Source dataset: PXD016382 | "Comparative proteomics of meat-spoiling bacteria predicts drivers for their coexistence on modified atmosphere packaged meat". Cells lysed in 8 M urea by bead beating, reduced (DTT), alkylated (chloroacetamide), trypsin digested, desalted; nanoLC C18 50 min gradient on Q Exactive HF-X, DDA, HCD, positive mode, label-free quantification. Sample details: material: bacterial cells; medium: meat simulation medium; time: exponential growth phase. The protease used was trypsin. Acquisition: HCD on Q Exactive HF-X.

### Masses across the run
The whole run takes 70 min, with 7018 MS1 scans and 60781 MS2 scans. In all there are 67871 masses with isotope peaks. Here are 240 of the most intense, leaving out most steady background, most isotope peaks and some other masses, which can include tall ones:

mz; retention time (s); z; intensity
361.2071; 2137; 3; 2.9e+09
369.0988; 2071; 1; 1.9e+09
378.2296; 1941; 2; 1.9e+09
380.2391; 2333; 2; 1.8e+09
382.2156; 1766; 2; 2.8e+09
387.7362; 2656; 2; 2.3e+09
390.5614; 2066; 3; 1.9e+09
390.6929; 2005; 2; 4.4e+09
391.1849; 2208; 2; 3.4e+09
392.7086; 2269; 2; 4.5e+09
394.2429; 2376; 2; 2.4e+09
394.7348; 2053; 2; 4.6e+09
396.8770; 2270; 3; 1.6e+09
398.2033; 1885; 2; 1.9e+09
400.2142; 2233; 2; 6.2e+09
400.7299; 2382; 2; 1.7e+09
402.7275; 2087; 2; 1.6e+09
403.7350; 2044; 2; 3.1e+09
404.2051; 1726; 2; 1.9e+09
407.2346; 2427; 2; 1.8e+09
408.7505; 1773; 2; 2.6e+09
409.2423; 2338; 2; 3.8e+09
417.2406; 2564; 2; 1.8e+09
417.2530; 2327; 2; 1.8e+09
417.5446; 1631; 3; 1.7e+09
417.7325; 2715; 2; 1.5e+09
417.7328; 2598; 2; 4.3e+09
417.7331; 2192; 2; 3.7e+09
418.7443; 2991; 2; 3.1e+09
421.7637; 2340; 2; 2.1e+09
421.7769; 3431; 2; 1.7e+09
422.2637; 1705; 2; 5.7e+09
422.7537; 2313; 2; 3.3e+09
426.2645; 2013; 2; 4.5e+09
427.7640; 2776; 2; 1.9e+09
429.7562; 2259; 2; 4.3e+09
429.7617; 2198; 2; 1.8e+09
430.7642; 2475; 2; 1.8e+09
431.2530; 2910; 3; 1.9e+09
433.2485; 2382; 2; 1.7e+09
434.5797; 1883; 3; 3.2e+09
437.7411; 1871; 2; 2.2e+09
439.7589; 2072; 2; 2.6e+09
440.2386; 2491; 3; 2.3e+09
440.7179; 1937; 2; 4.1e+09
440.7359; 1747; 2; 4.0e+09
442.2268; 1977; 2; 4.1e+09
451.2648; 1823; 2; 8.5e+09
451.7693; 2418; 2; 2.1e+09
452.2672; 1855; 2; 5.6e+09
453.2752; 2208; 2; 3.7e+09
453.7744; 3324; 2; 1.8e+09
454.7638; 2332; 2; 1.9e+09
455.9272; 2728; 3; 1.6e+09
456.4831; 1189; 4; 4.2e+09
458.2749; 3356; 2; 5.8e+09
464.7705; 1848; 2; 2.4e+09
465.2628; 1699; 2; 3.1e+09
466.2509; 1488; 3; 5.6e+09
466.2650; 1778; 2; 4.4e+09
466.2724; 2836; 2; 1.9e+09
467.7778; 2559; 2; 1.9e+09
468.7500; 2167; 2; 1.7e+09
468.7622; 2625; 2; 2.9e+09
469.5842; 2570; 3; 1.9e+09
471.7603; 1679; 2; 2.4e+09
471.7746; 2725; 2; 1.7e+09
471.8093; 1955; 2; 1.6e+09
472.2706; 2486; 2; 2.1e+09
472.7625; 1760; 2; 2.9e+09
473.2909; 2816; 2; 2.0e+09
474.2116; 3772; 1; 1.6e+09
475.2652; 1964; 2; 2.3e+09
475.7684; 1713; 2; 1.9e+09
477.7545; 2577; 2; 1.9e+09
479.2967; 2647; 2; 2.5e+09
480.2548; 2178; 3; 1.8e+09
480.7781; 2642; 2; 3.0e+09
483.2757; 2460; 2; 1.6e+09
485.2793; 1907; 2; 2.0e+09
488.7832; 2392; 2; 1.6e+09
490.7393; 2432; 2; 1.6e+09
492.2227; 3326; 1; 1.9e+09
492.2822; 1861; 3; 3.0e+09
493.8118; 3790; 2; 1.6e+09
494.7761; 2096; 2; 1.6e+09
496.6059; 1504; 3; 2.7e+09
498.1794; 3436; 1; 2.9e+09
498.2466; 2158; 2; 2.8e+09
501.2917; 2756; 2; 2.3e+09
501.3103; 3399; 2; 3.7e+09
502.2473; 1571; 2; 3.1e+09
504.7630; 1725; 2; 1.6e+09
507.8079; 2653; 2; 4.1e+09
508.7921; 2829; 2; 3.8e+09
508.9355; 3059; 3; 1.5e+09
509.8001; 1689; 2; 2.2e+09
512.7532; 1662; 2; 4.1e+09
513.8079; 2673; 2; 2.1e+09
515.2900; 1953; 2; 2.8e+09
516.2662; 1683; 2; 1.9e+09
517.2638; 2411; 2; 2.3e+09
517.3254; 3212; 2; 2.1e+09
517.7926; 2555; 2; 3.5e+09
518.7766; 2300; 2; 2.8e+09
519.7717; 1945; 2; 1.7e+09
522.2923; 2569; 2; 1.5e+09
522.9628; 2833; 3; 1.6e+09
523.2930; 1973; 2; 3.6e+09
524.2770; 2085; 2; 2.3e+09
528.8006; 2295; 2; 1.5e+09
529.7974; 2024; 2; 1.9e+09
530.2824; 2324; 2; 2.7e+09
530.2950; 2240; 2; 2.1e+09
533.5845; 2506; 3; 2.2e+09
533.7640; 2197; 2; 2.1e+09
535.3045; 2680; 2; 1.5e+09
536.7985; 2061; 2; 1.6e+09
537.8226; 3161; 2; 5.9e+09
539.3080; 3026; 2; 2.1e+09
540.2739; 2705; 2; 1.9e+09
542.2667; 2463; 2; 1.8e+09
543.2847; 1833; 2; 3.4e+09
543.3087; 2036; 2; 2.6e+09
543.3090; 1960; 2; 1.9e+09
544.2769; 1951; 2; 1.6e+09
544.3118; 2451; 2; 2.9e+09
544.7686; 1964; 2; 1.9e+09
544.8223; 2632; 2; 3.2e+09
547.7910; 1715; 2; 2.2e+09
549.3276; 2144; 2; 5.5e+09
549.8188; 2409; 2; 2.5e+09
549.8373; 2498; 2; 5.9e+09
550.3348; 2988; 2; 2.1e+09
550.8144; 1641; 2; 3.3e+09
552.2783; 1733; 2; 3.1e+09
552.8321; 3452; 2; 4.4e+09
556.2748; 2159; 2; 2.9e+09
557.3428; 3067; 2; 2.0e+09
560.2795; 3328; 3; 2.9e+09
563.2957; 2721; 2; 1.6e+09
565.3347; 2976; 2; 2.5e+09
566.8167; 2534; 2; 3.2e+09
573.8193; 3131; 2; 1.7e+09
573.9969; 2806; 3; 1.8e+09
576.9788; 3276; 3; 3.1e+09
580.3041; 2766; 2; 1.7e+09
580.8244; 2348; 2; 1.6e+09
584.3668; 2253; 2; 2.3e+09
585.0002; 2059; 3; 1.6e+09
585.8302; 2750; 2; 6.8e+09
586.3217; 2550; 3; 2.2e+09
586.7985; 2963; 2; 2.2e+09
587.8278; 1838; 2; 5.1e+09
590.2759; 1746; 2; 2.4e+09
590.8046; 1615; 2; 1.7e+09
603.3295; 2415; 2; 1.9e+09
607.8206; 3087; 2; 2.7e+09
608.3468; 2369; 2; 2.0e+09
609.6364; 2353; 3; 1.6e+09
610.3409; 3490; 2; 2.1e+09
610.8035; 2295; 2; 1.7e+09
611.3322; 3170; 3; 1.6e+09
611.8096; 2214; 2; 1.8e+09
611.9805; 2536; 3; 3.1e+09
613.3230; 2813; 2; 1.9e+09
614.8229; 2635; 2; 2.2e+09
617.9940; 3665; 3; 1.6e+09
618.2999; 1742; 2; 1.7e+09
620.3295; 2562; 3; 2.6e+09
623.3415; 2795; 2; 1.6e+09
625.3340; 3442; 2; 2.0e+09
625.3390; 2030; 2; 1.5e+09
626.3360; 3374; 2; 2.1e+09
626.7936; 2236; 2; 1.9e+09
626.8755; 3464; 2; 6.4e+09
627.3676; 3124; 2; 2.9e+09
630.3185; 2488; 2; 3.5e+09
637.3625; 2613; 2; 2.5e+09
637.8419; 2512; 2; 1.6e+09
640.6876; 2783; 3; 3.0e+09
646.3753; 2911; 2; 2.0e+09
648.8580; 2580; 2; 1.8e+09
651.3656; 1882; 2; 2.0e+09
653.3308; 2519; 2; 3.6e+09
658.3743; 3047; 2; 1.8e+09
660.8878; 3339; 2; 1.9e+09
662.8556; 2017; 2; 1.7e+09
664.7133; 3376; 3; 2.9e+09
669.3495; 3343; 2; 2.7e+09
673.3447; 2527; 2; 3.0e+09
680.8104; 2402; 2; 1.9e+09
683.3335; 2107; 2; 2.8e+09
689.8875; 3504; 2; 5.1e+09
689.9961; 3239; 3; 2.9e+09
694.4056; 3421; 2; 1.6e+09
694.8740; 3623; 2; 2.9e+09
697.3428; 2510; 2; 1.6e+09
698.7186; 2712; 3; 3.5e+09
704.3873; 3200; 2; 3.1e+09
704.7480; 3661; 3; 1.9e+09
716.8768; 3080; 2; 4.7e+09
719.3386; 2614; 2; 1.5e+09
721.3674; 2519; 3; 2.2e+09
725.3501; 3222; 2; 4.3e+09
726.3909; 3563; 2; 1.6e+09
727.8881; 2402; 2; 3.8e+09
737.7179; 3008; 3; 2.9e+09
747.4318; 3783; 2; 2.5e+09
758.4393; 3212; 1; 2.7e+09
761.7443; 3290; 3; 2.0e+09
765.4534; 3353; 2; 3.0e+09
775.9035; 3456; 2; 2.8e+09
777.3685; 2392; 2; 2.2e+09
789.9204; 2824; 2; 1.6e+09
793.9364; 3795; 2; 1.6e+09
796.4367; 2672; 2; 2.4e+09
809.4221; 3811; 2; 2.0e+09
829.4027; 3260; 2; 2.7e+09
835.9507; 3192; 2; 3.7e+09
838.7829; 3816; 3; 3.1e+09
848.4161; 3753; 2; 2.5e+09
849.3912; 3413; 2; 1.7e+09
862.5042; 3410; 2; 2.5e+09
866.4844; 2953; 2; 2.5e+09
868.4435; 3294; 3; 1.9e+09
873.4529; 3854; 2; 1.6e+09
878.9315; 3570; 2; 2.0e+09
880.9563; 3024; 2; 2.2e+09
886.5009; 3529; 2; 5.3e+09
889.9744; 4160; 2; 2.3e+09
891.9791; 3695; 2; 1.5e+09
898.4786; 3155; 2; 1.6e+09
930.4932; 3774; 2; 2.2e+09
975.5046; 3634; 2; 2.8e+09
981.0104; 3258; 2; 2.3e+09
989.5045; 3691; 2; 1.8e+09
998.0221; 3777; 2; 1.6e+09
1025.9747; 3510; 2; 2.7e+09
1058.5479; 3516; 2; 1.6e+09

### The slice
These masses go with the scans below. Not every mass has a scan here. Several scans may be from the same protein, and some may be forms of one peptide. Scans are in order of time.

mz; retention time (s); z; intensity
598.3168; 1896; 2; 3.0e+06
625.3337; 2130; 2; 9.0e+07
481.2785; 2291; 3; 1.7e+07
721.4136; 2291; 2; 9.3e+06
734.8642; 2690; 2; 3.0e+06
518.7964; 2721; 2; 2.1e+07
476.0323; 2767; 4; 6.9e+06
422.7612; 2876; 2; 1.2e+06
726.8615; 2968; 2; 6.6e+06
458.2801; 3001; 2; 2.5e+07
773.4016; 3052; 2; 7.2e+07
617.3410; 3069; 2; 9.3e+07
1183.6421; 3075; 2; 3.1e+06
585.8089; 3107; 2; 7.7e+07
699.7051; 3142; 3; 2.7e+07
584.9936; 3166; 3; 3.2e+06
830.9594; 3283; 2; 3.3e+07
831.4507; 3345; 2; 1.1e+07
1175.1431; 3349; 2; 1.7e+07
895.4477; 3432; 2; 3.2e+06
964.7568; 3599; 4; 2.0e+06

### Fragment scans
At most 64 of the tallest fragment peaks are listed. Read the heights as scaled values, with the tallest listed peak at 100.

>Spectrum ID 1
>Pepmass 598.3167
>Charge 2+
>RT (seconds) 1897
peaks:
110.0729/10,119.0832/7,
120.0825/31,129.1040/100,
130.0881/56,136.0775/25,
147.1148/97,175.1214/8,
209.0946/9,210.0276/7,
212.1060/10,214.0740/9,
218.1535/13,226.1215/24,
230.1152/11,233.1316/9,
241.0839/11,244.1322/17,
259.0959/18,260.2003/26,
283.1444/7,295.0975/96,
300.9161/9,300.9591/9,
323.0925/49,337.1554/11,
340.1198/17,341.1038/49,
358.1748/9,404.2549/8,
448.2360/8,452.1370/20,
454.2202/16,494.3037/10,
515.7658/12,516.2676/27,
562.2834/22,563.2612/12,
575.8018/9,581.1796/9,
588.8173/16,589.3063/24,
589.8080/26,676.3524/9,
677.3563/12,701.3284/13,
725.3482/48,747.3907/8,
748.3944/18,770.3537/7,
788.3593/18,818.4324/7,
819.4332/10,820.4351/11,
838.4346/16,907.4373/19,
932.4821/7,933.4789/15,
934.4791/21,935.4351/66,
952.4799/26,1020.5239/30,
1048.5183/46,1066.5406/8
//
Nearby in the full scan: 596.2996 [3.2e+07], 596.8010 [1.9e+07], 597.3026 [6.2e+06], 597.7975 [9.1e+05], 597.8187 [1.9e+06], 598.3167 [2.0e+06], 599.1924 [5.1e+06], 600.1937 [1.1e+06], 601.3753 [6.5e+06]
What each peak is: 120.0825 is imm(F), 129.1040 is y1-H2O, 130.0881 is y1-NH3, 147.1148 is y1, 212.1060 is b2-H2O, 230.1152 is b2, 260.2003 is y2, 494.3037 is y4, 588.8173 is prec-H2O++, 589.3063 is prec-NH3++, 589.8080 is prec-NH3++ 13C, 701.3284 is b6, 770.3537 is b7-H2O, 788.3593 is b7, 907.4373 is a8, 935.4351 is b8, 1020.5239 is a9, 1048.5183 is b9
Putative peptide: TQERGESFLK as its M+1 isotope, probability 99%
Protein: Gfo/Idh/MocA family oxidoreductase (KII88_08820, A0AB35G1F2)

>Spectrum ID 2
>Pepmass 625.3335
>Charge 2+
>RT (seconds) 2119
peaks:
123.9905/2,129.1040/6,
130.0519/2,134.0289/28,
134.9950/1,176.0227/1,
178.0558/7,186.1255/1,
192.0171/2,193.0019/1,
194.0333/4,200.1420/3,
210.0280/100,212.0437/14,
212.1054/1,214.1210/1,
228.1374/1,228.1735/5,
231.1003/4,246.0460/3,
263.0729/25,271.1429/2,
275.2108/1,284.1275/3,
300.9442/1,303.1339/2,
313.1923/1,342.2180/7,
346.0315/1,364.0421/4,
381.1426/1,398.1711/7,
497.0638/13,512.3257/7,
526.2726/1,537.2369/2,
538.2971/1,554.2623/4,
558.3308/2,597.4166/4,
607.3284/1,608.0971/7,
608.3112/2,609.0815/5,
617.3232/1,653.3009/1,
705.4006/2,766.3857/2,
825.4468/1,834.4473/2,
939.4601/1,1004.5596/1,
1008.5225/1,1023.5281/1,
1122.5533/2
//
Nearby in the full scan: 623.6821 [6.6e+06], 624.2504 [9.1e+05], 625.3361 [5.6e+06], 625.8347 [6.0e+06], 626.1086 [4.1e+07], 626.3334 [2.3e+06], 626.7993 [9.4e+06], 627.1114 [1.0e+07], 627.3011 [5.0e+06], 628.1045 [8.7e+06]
What each peak is: 129.1040 is y1-H2O, 275.2108 is y2, 303.1339 is b4, 538.2971 is y10++, 558.3308 is y5, 705.4006 is y6, 834.4473 is y7, 1004.5596 is y9
Putative peptide: SSAGIEFPADKK, probability 90%
Protein: Gfo/Idh/MocA family oxidoreductase (KII88_08820, A0AB35G1F2)

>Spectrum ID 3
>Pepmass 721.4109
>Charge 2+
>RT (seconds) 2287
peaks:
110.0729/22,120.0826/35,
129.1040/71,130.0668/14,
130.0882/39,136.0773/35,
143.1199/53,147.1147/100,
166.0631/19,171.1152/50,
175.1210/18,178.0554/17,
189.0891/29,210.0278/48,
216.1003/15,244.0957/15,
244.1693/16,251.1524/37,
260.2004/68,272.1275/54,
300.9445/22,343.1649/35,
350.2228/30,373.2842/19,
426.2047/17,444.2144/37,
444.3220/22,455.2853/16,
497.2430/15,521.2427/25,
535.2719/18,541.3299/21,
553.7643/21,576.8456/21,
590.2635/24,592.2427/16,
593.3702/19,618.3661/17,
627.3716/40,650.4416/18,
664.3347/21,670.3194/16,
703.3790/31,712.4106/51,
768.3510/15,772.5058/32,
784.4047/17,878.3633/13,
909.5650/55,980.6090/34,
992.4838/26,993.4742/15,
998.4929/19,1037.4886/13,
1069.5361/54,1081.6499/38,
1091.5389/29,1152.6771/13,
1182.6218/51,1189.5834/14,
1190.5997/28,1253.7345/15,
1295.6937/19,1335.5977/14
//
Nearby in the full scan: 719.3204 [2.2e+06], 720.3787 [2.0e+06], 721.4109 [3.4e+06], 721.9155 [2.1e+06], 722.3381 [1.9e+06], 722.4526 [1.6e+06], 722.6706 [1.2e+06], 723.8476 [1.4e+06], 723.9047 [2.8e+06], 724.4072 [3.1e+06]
What each peak is: 110.0729 is imm(H), 129.1040 is y1-H2O, 130.0882 is y1-NH3, 147.1147 is y1, 189.0891 is b2, 216.1003 is internal-TN, 260.2004 is y2, 272.1275 is b3-H2O, 343.1649 is b4-H2O, 373.2842 is y3, 444.2144 is b5-H2O, 444.3220 is y4, 455.2853 is y8++, 535.2719 is b11++, 541.3299 is y10++, 576.8456 is y11++, 618.3661 is y12-H2O++, 627.3716 is y12++, 670.3194 is b7, 712.4106 is prec-H2O++, 772.5058 is y7, 909.5650 is y8, 980.6090 is y9, 998.4929 is b10, 1069.5361 is b11, 1081.6499 is y10, 1152.6771 is y11, 1182.6218 is b12, 1253.7345 is y12, 1295.6937 is b13
Putative peptide: STTATAHTNIALIK, probability 99%
Protein: diphosphomevalonate decarboxylase (mvaD, A0AB35FZ18)

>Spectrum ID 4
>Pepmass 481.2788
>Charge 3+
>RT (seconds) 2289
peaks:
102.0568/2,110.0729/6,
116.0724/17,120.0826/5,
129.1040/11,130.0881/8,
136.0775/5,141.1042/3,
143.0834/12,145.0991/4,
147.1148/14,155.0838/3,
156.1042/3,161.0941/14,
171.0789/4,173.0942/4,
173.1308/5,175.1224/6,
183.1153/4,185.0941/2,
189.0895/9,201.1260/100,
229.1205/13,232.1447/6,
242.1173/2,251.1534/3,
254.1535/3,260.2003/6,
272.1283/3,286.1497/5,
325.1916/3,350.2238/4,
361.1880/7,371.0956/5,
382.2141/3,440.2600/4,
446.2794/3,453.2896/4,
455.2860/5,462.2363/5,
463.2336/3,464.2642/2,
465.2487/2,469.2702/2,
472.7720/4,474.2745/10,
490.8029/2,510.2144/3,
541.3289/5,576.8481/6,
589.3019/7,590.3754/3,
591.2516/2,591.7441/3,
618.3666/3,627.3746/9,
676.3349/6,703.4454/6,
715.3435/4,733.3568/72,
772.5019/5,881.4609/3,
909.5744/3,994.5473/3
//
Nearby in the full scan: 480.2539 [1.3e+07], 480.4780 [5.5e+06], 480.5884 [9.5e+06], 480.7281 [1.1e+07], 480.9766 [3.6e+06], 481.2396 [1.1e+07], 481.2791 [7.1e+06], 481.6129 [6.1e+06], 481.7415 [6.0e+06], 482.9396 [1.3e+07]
Same neutral mass as scan 3, in a different charge state and at about the same time. The peaks in common include that scan's b2, y1, y2, y7, y8++, y10++, y11++ and y12++.
What each peak is: 110.0729 is imm(H), 129.1040 is y1-H2O, 130.0881 is y1-NH3, 147.1148 is y1, 161.0941 is a2, 171.0789 is b2-H2O, 189.0895 is b2, 260.2003 is y2, 272.1283 is b3-H2O, 446.2794 is y8-H2O++, 455.2860 is y8++, 490.8029 is y9++, 541.3289 is y10++, 576.8481 is y11++, 618.3666 is y12-H2O++, 627.3746 is y12++, 772.5019 is y7
Putative peptide: STTATAHTNIALIK, probability 99%
Protein: diphosphomevalonate decarboxylase (mvaD, A0AB35FZ18)
Probably mixed in: DIGSDLEGR (2+), giving 175.1224 is y1, 229.1205 is b2, 232.1447 is y2, 361.1880 is y3, 474.2745 is y4, 589.3019 is y5, 676.3349 is y6, 733.3568 is y7

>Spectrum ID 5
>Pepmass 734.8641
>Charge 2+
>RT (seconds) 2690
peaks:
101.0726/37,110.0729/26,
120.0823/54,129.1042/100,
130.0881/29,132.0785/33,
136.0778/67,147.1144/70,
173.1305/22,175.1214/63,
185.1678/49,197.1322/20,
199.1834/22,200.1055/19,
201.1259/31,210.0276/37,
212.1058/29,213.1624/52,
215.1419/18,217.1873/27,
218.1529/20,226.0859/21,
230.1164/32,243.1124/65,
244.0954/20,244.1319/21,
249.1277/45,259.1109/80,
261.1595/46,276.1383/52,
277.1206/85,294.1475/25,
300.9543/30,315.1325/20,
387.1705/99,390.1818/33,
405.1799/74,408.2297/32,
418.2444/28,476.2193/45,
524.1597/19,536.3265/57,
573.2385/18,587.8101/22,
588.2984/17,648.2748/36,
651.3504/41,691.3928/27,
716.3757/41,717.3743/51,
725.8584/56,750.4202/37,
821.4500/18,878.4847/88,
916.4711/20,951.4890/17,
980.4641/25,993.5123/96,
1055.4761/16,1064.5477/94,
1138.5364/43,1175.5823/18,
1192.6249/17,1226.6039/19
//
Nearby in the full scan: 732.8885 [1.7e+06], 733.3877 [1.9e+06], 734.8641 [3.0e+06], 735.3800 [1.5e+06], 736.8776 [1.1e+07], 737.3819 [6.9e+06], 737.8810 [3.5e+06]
What each peak is: 101.0726 is imm(Q), 120.0823 is imm(F), 129.1042 is y1-H2O, 130.0881 is y1-NH3, 147.1144 is y1, 201.1259 is y2-NH3, 218.1529 is y2, 226.0859 is b2-NH3, 243.1124 is b2, 390.1818 is b3, 725.8584 is prec-H2O++, 916.4711 is y9-CH4SO, 980.4641 is y9, 1226.6039 is y11
Putative peptide: NQFVDM(+15.99)QAAVMAK, probability 60%; else NQFVDMQAAVM(+15.99)AK, probability 25%
Positional isomers that this scan does not fully resolve.
Protein: diphosphomevalonate decarboxylase (mvaD, A0AB35FZ18)

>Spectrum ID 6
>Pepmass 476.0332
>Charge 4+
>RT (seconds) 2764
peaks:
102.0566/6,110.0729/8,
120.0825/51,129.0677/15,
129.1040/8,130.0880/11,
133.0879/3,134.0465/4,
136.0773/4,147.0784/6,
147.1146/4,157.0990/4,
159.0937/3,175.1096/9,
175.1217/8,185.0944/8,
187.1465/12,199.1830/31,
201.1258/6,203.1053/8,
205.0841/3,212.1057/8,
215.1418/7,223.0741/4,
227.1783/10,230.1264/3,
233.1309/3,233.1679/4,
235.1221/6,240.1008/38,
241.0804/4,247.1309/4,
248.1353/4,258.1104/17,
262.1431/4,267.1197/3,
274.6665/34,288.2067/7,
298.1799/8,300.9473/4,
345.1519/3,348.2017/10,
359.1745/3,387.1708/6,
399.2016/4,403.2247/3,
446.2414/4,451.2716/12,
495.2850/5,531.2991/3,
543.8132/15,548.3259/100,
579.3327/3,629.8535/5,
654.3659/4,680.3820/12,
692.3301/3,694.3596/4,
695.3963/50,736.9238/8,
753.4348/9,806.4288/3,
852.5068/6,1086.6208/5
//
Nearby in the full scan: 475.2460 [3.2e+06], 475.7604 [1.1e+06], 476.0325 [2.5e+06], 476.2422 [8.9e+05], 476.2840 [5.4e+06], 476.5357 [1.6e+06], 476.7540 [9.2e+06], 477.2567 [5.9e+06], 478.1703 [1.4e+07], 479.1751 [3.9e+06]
What each peak is: 110.0729 is imm(H), 129.1040 is y1-H2O, 130.0880 is y1-NH3, 147.1146 is y1, 199.1830 is a2, 227.1783 is b2, 248.1353 is y4-NH3++, 262.1431 is y2, 399.2016 is y3, 495.2850 is y9++, 543.8132 is y10++, 579.3327 is y11++, 629.8535 is y12++, 654.3659 is y6, 680.3820 is y13++, 736.9238 is y14++, 753.4348 is y7, 852.5068 is y8, 1086.6208 is y10
Putative peptide: IITTLTTAPHVVAALHDK, probability 99%
Protein: diphosphomevalonate decarboxylase (mvaD, A0AB35FZ18)

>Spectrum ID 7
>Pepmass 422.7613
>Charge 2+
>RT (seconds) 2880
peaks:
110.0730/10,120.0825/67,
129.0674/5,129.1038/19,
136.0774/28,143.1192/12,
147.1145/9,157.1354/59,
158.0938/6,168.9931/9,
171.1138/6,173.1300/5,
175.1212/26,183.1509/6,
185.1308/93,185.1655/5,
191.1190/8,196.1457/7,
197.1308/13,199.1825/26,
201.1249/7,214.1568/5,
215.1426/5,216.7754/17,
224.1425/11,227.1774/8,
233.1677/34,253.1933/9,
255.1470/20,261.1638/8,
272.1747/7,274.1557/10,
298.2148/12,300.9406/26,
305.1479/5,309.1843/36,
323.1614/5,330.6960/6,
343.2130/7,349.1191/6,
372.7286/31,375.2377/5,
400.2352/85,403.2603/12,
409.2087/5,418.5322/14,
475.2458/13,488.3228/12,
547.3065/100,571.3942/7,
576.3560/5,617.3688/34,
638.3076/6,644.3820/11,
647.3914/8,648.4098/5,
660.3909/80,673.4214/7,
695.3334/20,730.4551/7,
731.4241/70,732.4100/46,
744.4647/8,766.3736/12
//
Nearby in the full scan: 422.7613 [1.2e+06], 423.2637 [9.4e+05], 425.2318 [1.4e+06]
What each peak is: 120.0825 is imm(F), 129.0674 is internal-GA, 157.1354 is a2, 158.0938 is y1-NH3, 175.1212 is y1, 185.1308 is b2, 233.1677 is internal-LF-CO, 255.1470 is y2-NH3, 261.1638 is internal-LF, 272.1747 is y2, 274.1557 is y5++, 298.2148 is b3, 330.6960 is y6++, 343.2130 is y3, 400.2352 is y4, 547.3065 is y5, 660.3909 is y6, 731.4241 is y7
Putative peptide: IALFGAPR, probability 99%
Protein: Gfo/Idh/MocA family oxidoreductase (KII88_08820, A0AB35G1F2)

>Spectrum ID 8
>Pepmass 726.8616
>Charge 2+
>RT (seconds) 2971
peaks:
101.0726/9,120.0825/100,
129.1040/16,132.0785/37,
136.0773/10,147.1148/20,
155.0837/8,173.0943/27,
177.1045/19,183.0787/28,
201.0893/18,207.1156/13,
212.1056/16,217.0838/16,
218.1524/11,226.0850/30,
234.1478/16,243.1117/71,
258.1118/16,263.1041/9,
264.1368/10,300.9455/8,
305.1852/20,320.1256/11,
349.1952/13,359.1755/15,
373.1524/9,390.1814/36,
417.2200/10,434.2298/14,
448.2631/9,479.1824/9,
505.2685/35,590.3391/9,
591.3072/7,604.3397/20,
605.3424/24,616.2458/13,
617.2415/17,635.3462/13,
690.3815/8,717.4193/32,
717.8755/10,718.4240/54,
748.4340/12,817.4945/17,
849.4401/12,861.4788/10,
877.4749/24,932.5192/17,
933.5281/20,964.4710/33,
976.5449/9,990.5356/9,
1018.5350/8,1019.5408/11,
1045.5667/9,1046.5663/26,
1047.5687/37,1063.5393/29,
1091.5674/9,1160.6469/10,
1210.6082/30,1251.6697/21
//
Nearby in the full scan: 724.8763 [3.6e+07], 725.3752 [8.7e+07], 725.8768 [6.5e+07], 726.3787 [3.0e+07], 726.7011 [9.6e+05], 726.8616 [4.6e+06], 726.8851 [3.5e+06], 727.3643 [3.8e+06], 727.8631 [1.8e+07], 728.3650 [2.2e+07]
What each peak is: 101.0726 is imm(Q), 120.0825 is imm(F), 129.1040 is y1-H2O, 147.1148 is y1, 218.1524 is y2, 226.0850 is b2-NH3, 243.1117 is b2, 349.1952 is y3, 373.1524 is b3-NH3, 390.1814 is b3, 448.2631 is y4, 590.3391 is y6, 849.4401 is y8, 964.4710 is y9, 1063.5393 is y10, 1210.6082 is y11
Putative peptide: NQFVDMQAAVMAK, probability 99%
Protein: diphosphomevalonate decarboxylase (mvaD, A0AB35FZ18)
Probably mixed in: EAGFNDVLVAEASK (2+), giving 201.0893 is b2, 234.1478 is y2, 258.1118 is b3, 305.1852 is y3, 434.2298 is y4, 505.2685 is y5, 604.3397 is y6, 717.4193 is y7, 1045.5667 is y10

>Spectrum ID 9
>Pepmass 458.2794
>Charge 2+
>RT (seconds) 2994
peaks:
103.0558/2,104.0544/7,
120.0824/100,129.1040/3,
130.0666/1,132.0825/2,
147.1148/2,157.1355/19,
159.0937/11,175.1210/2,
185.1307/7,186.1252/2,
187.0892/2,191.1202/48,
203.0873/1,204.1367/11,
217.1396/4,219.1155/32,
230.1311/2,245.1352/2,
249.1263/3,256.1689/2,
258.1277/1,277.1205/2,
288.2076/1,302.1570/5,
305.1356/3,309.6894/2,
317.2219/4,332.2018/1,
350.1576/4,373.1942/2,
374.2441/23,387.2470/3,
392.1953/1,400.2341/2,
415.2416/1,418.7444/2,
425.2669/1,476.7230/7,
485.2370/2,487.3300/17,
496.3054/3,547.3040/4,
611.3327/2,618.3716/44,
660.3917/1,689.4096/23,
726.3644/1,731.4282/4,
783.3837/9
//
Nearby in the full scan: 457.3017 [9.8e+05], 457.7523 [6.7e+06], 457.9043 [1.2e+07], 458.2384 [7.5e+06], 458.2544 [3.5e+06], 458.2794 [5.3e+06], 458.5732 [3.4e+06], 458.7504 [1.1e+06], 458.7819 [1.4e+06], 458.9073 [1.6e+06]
Against scan 7, this peptide measures about 71.04 Da heavier. The peaks in common include scan 7's y1, y4, y5, y6 and y7. Moved by the same mass: that scan's b2 to 256.1689 (b3 here).
What each peak is: 120.0824 is imm(F), 157.1355 is a2, 175.1210 is y1, 185.1307 is b2, 256.1689 is b3, 332.2018 is internal-ALF, 373.1942 is internal-FGAP, 400.2341 is y4, 547.3040 is y5, 660.3917 is y6, 731.4282 is y7
Putative peptide: AIALFGAPR, probability 55%; else other, probability 45%
Protein: Gfo/Idh/MocA family oxidoreductase (KII88_08820, A0AB35G1F2), if the peptide is right

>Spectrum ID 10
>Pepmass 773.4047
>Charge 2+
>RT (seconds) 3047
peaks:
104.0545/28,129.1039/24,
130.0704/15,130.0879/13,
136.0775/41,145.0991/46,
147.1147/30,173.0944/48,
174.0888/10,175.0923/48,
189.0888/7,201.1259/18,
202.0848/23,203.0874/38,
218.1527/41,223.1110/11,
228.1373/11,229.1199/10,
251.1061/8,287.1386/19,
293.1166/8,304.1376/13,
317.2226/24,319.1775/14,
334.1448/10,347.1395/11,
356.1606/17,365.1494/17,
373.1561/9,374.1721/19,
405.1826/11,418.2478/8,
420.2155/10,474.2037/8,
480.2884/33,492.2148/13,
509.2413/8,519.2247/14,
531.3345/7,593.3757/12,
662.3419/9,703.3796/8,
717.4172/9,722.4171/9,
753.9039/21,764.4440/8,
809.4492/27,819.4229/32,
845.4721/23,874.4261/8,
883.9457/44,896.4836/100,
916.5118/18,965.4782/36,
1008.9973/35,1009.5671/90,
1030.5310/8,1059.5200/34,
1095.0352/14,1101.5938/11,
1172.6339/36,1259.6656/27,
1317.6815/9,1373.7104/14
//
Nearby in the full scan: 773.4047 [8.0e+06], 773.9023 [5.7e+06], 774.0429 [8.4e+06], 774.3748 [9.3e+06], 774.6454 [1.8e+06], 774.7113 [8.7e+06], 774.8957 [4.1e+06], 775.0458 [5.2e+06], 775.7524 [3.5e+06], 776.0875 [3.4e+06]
What each peak is: 129.1039 is y1-H2O, 130.0879 is y1-NH3, 136.0775 is imm(Y), 145.0991 is a2, 147.1147 is y1, 173.0944 is b2, 174.0888 is internal-NS-CO, 201.1259 is internal-LS, 202.0848 is internal-NS, 223.1110 is internal-SY-CO, 251.1061 is internal-SY, 287.1386 is b3, 317.2226 is y3, 347.1395 is internal-NSY-H2O, 356.1606 is b4-H2O, 365.1494 is internal-NSY, 374.1721 is b4, 480.2884 is y4, 519.2247 is b5-H2O, 593.3757 is y5, 722.4171 is y6, 809.4492 is y7, 896.4836 is y8, 1009.5671 is y9, 1172.6339 is y10, 1259.6656 is y11, 1373.7104 is y12
Putative peptide: TANSYLSSEIYGLK, probability 99%
Protein: Gfo/Idh/MocA family oxidoreductase (KII88_08820, A0AB35G1F2)
Probably mixed in: VEDTGQAGAWLVSGR (2+), giving 229.1199 is b2, 319.1775 is y3, 418.2478 is y4, 531.3345 is y5, 717.4172 is y6, 845.4721 is y8, 916.5118 is y9, 1101.5938 is y11

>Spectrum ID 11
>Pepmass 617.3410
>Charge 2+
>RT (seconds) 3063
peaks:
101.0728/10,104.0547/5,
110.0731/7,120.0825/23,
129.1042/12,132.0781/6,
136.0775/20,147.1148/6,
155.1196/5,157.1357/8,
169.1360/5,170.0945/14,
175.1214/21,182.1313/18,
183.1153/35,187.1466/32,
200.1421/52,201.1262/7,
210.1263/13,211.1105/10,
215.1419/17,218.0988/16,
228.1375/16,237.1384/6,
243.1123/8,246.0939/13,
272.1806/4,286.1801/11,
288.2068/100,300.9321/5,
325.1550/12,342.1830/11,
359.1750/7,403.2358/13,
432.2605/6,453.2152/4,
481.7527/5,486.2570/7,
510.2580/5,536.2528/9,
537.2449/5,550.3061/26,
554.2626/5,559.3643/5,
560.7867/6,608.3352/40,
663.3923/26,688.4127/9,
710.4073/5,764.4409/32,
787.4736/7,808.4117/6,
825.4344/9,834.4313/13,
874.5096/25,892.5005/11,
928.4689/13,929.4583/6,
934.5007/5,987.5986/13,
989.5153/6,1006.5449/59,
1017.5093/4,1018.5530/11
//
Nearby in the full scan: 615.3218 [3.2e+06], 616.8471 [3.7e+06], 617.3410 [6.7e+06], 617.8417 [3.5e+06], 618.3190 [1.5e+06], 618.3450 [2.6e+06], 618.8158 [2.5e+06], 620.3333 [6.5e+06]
What each peak is: 101.0728 is a1, 120.0825 is imm(F), 175.1214 is y1, 187.1466 is internal-TL-CO, 200.1421 is a2, 210.1263 is b2-H2O, 211.1105 is b2-NH3, 215.1419 is internal-TL, 228.1375 is b2, 243.1123 is internal-NQ, 288.2068 is y2, 325.1550 is b3-NH3, 342.1830 is b3, 403.2358 is y3, 453.2152 is b4-NH3, 550.3061 is y4, 554.2626 is b5-NH3, 608.3352 is prec-H2O++, 663.3923 is y5, 764.4409 is y6, 892.5005 is y7, 928.4689 is b8-H2O, 929.4583 is b8-NH3, 989.5153 is y8-NH3, 1006.5449 is y8
Putative peptide: QVNQTLFDLR, probability 99%
Protein: Gfo/Idh/MocA family oxidoreductase (KII88_08820, A0AB35G1F2)

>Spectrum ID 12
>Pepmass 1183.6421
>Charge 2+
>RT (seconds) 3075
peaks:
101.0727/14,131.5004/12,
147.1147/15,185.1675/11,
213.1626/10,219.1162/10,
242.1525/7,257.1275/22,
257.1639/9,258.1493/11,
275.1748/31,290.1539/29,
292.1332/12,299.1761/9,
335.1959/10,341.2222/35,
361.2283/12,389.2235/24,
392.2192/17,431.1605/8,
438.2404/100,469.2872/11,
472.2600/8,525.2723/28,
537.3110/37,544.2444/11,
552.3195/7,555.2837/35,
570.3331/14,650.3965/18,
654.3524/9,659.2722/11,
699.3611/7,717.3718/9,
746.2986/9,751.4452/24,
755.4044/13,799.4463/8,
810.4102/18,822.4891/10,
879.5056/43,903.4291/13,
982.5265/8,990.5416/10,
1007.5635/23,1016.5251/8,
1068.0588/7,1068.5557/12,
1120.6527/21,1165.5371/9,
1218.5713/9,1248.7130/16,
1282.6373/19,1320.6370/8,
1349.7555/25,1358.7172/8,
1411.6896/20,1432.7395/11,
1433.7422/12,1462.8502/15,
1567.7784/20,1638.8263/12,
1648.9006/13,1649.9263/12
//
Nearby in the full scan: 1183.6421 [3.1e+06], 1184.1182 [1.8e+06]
What each peak is: 101.0727 is imm(Q), 147.1147 is y1, 185.1675 is a2, 213.1626 is b2, 242.1525 is internal-IQ, 257.1275 is internal-QQ, 257.1639 is y2-H2O, 258.1493 is y2-NH3, 275.1748 is y2, 292.1332 is internal-YQ, 299.1761 is internal-LQG, 341.2222 is b3, 438.2404 is y3, 469.2872 is b4, 537.3110 is y4, 552.3195 is b5-H2O, 570.3331 is b5, 650.3965 is y5, 699.3611 is b6-H2O, 717.3718 is b6, 751.4452 is y6, 822.4891 is y7, 879.5056 is y8, 903.4291 is b8, 990.5416 is y9-NH3, 1007.5635 is y9, 1016.5251 is b9, 1068.0588 is y19-H2O++, 1068.5557 is y19-NH3++, 1120.6527 is y10, 1248.7130 is y11, 1349.7555 is y12, 1358.7172 is b12, 1462.8502 is y13, 1648.9006 is y15
Putative peptide: VIQQTM(+15.99)GELTQLQGATLVYQK as its M+1 isotope, probability 99%
Protein: Gfo/Idh/MocA family oxidoreductase (KII88_08820, A0AB35G1F2)

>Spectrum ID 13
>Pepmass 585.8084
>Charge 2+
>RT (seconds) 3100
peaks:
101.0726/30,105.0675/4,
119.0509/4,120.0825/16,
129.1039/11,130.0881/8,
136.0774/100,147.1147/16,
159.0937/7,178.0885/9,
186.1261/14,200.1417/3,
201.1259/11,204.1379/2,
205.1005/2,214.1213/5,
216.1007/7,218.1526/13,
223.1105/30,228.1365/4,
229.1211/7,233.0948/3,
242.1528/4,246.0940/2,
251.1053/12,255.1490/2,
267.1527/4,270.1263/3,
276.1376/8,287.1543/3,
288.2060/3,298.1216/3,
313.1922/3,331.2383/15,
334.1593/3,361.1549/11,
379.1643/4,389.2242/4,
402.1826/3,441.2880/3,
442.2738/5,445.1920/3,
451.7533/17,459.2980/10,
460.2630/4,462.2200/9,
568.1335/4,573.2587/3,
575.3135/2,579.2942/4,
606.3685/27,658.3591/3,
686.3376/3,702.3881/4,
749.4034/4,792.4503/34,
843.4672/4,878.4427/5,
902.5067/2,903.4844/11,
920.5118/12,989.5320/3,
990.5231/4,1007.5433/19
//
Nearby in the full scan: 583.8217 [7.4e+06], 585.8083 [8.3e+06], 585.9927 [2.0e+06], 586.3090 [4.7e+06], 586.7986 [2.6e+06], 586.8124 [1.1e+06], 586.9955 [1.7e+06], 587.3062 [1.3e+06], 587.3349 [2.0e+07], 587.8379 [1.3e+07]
What each peak is: 101.0726 is imm(Q), 120.0825 is imm(F), 129.1039 is y1-H2O, 130.0881 is y1-NH3, 136.0774 is imm(Y), 147.1147 is y1, 159.0937 is imm(W), 200.1417 is y2-H2O, 201.1259 is y2-NH3, 216.1007 is internal-SQ, 218.1526 is y2, 223.1105 is a2, 233.0948 is b2-H2O, 242.1528 is internal-QL, 251.1053 is b2, 276.1376 is internal-FQ, 313.1922 is internal-QLA, 331.2383 is y3, 334.1593 is internal-WF, 361.1549 is b3-H2O, 379.1643 is b3, 389.2242 is internal-FQL, 402.1826 is internal-SQW, 441.2880 is y4-H2O, 442.2738 is y4-NH3, 459.2980 is y4, 460.2630 is internal-FQLA, 462.2200 is internal-QWF, 606.3685 is y5, 792.4503 is y6, 903.4844 is y7-NH3, 920.5118 is y7, 989.5320 is y8-H2O, 990.5231 is y8-NH3, 1007.5433 is y8
Putative peptide: YSQWFQLAK, probability 99%
Protein: Gfo/Idh/MocA family oxidoreductase (KII88_08820, A0AB35G1F2)

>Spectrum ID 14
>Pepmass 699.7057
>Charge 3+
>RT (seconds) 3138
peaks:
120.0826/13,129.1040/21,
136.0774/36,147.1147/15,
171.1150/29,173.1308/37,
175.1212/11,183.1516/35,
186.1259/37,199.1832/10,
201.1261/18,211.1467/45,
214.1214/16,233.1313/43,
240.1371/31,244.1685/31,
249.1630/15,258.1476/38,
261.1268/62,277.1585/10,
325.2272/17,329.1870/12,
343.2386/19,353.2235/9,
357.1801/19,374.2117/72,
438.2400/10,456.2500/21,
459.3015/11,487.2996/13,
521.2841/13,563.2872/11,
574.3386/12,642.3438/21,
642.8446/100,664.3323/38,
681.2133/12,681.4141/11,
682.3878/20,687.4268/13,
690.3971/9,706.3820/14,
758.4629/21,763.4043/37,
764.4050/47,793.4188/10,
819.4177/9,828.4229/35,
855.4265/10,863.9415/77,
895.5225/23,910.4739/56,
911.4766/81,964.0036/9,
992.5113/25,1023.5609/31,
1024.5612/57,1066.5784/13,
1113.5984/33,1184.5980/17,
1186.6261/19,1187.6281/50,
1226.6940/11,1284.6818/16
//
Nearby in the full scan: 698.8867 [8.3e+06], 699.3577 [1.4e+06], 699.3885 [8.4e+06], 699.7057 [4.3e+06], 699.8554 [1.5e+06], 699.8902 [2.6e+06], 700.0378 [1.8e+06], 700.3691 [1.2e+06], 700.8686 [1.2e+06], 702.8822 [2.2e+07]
What each peak is: 171.1150 is b2, 175.1212 is y1, 240.1371 is b3-H2O, 258.1476 is b3, 329.1870 is internal-NLT, 353.2235 is b4-H2O, 574.3386 is y5, 687.4268 is y6, 706.3820 is y13++, 758.4629 is y7, 819.4177 is y15-H2O++, 828.4229 is y15++, 855.4265 is y16-NH3++, 863.9415 is y16++, 895.5225 is y8, 911.4766 is y17-H2O++, 964.0036 is y18++, 992.5113 is y19++, 1113.5984 is y10, 1226.6940 is y11
Putative peptide: IGSIAEDNALSMHALNLTAR, probability 99%
Protein: diphosphomevalonate decarboxylase (mvaD, A0AB35FZ18)
Probably mixed in: IPYLFVTNNSTK (2+), giving 147.1147 is y1, 211.1467 is b2, 374.2117 is b3, 487.2996 is b4, 563.2872 is y5, 664.3323 is y6, 763.4043 is y7, 910.4739 is y8, 1023.5609 is y9, 1186.6261 is y10

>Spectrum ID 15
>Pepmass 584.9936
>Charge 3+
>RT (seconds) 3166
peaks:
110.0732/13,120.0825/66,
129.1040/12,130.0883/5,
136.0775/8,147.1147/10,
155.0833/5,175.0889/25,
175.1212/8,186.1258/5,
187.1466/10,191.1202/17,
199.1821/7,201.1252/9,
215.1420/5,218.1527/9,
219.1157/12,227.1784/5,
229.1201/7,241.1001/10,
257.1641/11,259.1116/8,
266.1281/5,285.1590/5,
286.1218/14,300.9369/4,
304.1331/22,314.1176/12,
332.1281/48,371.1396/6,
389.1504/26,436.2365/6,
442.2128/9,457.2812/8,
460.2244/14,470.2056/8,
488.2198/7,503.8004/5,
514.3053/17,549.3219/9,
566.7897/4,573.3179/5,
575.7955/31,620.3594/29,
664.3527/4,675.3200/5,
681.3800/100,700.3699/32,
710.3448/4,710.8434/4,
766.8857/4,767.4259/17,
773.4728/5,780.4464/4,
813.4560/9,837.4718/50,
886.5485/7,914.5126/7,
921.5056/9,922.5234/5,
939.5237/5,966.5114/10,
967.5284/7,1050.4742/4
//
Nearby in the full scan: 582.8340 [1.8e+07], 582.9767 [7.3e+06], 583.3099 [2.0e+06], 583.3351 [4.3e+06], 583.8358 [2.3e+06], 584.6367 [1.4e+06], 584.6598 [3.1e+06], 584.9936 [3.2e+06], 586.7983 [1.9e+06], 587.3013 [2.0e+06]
What each peak is: 110.0732 is imm(H), 120.0825 is imm(F), 129.1040 is y1-H2O, 130.0883 is y1-NH3, 147.1147 is y1, 266.1281 is b2, 436.2365 is b4, 457.2812 is y4, 514.3053 is y5, 549.3219 is b5, 620.3594 is b6, 700.3699 is y7, 767.4259 is b7, 813.4560 is y8, 914.5126 is y9, 921.5056 is b9-H2O, 939.5237 is b9, 967.5284 is y10-H2O
Putative peptide: HQGLLAFATIDAGPNVK as its M+1 isotope, probability 99%
Protein: diphosphomevalonate decarboxylase (mvaD, A0AB35FZ18)

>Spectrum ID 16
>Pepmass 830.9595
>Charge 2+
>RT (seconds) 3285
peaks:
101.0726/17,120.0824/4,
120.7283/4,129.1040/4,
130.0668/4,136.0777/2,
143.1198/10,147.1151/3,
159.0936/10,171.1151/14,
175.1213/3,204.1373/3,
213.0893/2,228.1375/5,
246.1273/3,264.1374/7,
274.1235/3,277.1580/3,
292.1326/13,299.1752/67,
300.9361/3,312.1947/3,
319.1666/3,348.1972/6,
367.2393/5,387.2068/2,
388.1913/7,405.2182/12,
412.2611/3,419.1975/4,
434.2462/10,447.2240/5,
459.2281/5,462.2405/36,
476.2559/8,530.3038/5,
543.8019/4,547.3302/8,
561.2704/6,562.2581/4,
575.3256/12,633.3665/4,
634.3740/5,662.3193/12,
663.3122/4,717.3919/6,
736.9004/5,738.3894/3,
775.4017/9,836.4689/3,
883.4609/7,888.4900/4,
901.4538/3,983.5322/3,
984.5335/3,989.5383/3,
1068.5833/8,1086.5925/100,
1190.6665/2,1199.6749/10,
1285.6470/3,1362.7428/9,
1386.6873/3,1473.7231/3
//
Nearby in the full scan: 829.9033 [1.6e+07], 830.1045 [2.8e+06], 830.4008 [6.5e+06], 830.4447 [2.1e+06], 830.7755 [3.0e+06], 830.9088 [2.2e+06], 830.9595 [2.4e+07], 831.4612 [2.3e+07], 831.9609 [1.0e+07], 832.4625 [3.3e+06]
What each peak is: 101.0726 is imm(Q), 129.1040 is y1-H2O, 136.0777 is imm(Y), 143.1198 is a2, 147.1151 is y1, 171.1151 is b2, 204.1373 is y2, 228.1375 is internal-VQ, 264.1374 is internal-QY-CO, 277.1580 is internal-YL, 292.1326 is internal-QY, 299.1752 is b3, 312.1947 is internal-LPT, 319.1666 is y3, 405.2182 is internal-QYL, 434.2462 is a4, 447.2240 is y5, 462.2405 is b4, 543.8019 is y11++, 547.3302 is a5, 561.2704 is y6, 575.3256 is b5, 662.3193 is y7, 736.9004 is y14-H2O++, 775.4017 is y8, 888.4900 is y9, 989.5383 is y10, 1068.5833 is y11-H2O, 1086.5925 is y11, 1199.6749 is y12, 1362.7428 is y13
Putative peptide: AVQYLPTLLTNGADGK, probability 99%
Protein: Gfo/Idh/MocA family oxidoreductase (KII88_08820, A0AB35G1F2)

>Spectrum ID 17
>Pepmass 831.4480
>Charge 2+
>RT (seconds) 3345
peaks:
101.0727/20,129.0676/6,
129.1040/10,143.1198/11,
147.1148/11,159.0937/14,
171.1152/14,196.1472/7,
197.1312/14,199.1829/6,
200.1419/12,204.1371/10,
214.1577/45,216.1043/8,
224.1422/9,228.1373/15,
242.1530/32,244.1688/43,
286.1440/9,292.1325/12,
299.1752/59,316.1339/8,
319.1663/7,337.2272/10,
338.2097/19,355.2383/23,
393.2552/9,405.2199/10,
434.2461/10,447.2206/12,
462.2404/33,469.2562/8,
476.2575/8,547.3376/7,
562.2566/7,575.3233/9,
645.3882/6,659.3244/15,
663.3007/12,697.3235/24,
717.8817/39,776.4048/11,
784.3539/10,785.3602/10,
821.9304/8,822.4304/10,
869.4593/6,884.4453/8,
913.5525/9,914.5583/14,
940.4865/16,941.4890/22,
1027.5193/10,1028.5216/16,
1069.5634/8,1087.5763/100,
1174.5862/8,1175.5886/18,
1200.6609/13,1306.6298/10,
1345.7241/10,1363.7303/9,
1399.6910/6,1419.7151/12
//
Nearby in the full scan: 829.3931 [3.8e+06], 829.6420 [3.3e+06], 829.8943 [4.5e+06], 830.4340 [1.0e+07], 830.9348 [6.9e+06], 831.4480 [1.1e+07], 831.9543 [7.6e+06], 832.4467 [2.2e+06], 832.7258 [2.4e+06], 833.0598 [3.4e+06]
Relative to scan 16, this peptide measures about 0.98 Da heavier. Shared peaks include scan 16's b2, b3, b4, b5, y1, y2, y3 and y5. Shifted by that mass: that scan's y6 to 562.2566, y7 to 663.3007, y11 to 1087.5763, y12 to 1200.6609, y13 to 1363.7303.
What each peak is: 101.0727 is imm(Q), 129.1040 is y1-H2O, 143.1198 is a2, 147.1148 is y1, 171.1152 is b2, 204.1371 is y2, 299.1752 is b3, 319.1663 is y3, 405.2199 is internal-QYL, 434.2461 is a4, 447.2206 is y5, 462.2404 is b4, 562.2566 is y6, 575.3233 is b5, 663.3007 is y7, 1069.5634 is y11-H2O, 1087.5763 is y11, 1200.6609 is y12, 1345.7241 is y13-H2O, 1363.7303 is y13
Putative peptide: AVQYLPTLLTN(+0.98)GADGK, probability 98%
Protein: Gfo/Idh/MocA family oxidoreductase (KII88_08820, A0AB35G1F2)

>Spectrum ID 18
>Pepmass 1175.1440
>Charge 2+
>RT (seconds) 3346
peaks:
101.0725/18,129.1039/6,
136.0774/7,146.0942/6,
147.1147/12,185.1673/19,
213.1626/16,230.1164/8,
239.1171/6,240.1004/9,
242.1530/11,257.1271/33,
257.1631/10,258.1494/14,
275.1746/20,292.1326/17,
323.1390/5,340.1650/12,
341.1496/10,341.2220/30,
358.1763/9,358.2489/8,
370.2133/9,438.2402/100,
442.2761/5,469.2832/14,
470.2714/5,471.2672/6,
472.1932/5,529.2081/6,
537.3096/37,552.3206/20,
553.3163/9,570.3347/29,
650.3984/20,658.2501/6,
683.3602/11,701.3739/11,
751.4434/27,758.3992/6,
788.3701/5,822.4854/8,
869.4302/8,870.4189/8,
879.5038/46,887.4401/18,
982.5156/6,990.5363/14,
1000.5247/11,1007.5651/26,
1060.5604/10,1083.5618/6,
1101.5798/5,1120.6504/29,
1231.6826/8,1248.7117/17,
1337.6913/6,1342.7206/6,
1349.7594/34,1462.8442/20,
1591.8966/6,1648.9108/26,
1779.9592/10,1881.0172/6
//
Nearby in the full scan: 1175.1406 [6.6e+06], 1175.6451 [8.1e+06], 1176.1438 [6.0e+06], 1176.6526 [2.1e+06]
What each peak is: 101.0725 is imm(Q), 129.1039 is y1-H2O, 136.0774 is imm(Y), 147.1147 is y1, 185.1673 is a2, 213.1626 is b2, 230.1164 is internal-QT, 242.1530 is internal-IQ, 257.1271 is internal-QQ, 257.1631 is y2-H2O, 258.1494 is y2-NH3, 275.1746 is y2, 292.1326 is internal-YQ, 340.1650 is internal-QQT-H2O, 341.2220 is b3, 358.1763 is internal-QQT, 370.2133 is internal-IQQ, 438.2402 is y3, 469.2832 is b4, 537.3096 is y4, 552.3206 is b5-H2O, 570.3347 is b5, 650.3984 is y5, 683.3602 is b6-H2O, 701.3739 is b6, 751.4434 is y6, 758.3992 is b7, 822.4854 is y7, 869.4302 is b8-H2O, 870.4189 is b8-NH3, 879.5038 is y8, 887.4401 is b8, 982.5156 is b9-H2O, 990.5363 is y9-NH3, 1000.5247 is b9, 1007.5651 is y9, 1060.5604 is y19-NH3++, 1083.5618 is b10-H2O, 1101.5798 is b10, 1120.6504 is y10, 1231.6826 is y11-NH3, 1248.7117 is y11, 1342.7206 is b12, 1349.7594 is y12, 1462.8442 is y13, 1591.8966 is y14, 1648.9108 is y15, 1779.9592 is y16, 1881.0172 is y17
Putative peptide: VIQQTMGELTQLQGATLVYQK, probability 99%
Protein: Gfo/Idh/MocA family oxidoreductase (KII88_08820, A0AB35G1F2)

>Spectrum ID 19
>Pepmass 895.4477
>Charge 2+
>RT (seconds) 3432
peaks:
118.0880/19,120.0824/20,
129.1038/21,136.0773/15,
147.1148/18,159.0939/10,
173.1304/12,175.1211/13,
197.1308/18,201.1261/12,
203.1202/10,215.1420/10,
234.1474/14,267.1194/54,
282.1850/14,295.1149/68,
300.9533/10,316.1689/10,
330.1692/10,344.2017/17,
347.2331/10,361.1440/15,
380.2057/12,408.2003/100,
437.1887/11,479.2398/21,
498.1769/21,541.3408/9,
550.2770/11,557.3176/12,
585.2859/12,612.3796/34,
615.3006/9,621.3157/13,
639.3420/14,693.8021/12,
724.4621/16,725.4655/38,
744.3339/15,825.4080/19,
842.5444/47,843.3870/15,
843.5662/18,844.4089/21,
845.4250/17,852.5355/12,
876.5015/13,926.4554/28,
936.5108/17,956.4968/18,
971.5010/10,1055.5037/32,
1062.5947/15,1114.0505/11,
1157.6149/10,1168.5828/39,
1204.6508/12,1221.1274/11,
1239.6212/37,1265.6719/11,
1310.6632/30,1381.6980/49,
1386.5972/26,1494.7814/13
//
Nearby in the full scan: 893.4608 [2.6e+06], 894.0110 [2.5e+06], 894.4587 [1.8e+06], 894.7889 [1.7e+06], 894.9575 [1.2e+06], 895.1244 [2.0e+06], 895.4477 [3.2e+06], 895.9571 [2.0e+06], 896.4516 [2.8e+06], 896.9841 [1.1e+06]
What each peak is: 120.0824 is imm(F), 129.1038 is y1-H2O, 136.0773 is imm(Y), 147.1148 is y1, 173.1304 is internal-LS-CO, 201.1261 is internal-LS, 234.1474 is y2, 267.1194 is a2, 295.1149 is b2, 330.1692 is internal-ELS, 344.2017 is b3-CH4SO, 347.2331 is y3, 380.2057 is a3, 408.2003 is b3, 479.2398 is b4, 550.2770 is b5, 557.3176 is b6-CH4SO, 621.3157 is b6, 639.3420 is y5, 825.4080 is y7, 845.4250 is b8-H2O, 926.4554 is y8, 1055.5037 is y9, 1168.5828 is y10, 1239.6212 is y11, 1310.6632 is y12, 1381.6980 is y13, 1494.7814 is y14
Putative peptide: M(+15.99)FIAAALETGEYELSK as its M+1 isotope, probability 50%; else M(+15.99)FIAAAIETGEYELSK as its M+1 isotope, probability 50%
The sequence fits with Ile and with Leu.
Protein: Gfo/Idh/MocA family oxidoreductase (KII88_08820, A0AB35G1F2)

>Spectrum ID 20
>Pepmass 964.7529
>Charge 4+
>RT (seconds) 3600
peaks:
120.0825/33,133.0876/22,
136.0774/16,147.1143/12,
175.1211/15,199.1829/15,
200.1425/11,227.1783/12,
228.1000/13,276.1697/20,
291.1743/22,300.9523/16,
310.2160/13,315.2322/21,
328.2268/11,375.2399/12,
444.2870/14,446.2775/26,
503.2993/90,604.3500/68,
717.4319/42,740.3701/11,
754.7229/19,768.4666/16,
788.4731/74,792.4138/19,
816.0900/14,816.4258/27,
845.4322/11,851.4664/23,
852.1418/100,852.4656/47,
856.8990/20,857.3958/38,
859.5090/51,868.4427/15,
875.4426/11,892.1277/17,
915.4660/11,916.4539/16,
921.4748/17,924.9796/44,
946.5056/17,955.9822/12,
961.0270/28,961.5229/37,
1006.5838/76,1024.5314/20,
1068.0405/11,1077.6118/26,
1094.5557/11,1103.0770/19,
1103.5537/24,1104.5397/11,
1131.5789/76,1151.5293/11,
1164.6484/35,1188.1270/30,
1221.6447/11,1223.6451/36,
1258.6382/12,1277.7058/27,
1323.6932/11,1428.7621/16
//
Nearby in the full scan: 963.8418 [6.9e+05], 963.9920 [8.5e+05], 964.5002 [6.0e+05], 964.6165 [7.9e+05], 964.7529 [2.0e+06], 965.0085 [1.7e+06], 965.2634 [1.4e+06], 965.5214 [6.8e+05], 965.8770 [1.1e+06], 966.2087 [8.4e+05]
What each peak is: 120.0825 is imm(F), 175.1211 is y1, 276.1697 is y2, 375.2399 is y3, 446.2775 is y4, 503.2993 is y5, 604.3500 is y6, 717.4319 is y7, 754.7229 is b22+++, 788.4731 is y8, 792.4138 is b23+++, 816.0900 is b24+++, 816.4258 is b24+++ 13C, 852.4656 is y19-H2O++, 859.5090 is y9, 875.4426 is b16++, 916.4539 is b17-NH3++, 924.9796 is b17++, 946.5056 is y21-H2O++, 1006.5838 is y10, 1077.6118 is y11, 1094.5557 is b21-NH3++, 1103.0770 is b21++, 1131.5789 is b22++, 1164.6484 is y12, 1188.1270 is b23++, 1223.6451 is b24++, 1258.6382 is b25-NH3++, 1323.6932 is y28++
Putative peptide: EQLGHFSPLTVTSTNHVPTSAGLASSASAFAALTGAVTR as its M+1 isotope, probability 80%; else EQ(+0.98)LGHFSPLTVTSTNHVPTSAGLASSASAFAALTGAVTR, probability 5%; else other, probability 15%
A deamidated peptide is hard to tell from a heavier isotope of the unmodified one.
Protein: diphosphomevalonate decarboxylase (mvaD, A0AB35FZ18)

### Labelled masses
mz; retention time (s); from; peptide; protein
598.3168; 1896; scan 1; TQERGESFLK as its M+1 isotope; Gfo/Idh/MocA family oxidoreductase (A0AB35G1F2)
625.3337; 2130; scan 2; SSAGIEFPADKK; Gfo/Idh/MocA family oxidoreductase (A0AB35G1F2)
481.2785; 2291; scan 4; STTATAHTNIALIK; mvaD
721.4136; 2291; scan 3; STTATAHTNIALIK; mvaD
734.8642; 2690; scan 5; NQFVDM(+15.99)QAAVMAK (site uncertain); mvaD
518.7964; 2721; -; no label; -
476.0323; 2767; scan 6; IITTLTTAPHVVAALHDK; mvaD
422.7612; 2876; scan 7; IALFGAPR; Gfo/Idh/MocA family oxidoreductase (A0AB35G1F2)
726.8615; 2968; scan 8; NQFVDMQAAVMAK; mvaD
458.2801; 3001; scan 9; AIALFGAPR (uncertain); Gfo/Idh/MocA family oxidoreductase (A0AB35G1F2), if the peptide is right
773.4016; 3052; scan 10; TANSYLSSEIYGLK; Gfo/Idh/MocA family oxidoreductase (A0AB35G1F2)
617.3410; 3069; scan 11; QVNQTLFDLR; Gfo/Idh/MocA family oxidoreductase (A0AB35G1F2)
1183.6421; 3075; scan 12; VIQQTM(+15.99)GELTQLQGATLVYQK as its M+1 isotope; Gfo/Idh/MocA family oxidoreductase (A0AB35G1F2)
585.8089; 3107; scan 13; YSQWFQLAK; Gfo/Idh/MocA family oxidoreductase (A0AB35G1F2)
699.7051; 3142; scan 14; IGSIAEDNALSMHALNLTAR; mvaD
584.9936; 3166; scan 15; HQGLLAFATIDAGPNVK as its M+1 isotope; mvaD
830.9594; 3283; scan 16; AVQYLPTLLTNGADGK; Gfo/Idh/MocA family oxidoreductase (A0AB35G1F2)
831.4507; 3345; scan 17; AVQYLPTLLTN(+0.98)GADGK; Gfo/Idh/MocA family oxidoreductase (A0AB35G1F2)
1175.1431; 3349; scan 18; VIQQTMGELTQLQGATLVYQK; Gfo/Idh/MocA family oxidoreductase (A0AB35G1F2)
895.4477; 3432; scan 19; M(+15.99)FIAAALETGEYELSK as its M+1 isotope (I or L uncertain); Gfo/Idh/MocA family oxidoreductase (A0AB35G1F2)
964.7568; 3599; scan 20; EQLGHFSPLTVTSTNHVPTSAGLASSASAFAALTGAVTR as its M+1 isotope (uncertain); mvaD

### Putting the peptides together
- Scans 1, 2, 7, 10, 11, 12, 13, 16, 17, 18 and 19: 9 peptides of Gfo/Idh/MocA family oxidoreductase (KII88_08820, A0AB35G1F2). These scans cover residues 15-30, 35-44, 132-152, 190-213, 232-245 and 301-331 of its 333 residues. Scan 9 may belong here too.
- Scans 3, 4, 5, 6, 8, 14, 15 and 20: 6 peptides of diphosphomevalonate decarboxylase (mvaD, A0AB35FZ18). These scans cover residues 2-15, 75-113, 205-217, 222-241 and 264-298 of its 316 residues.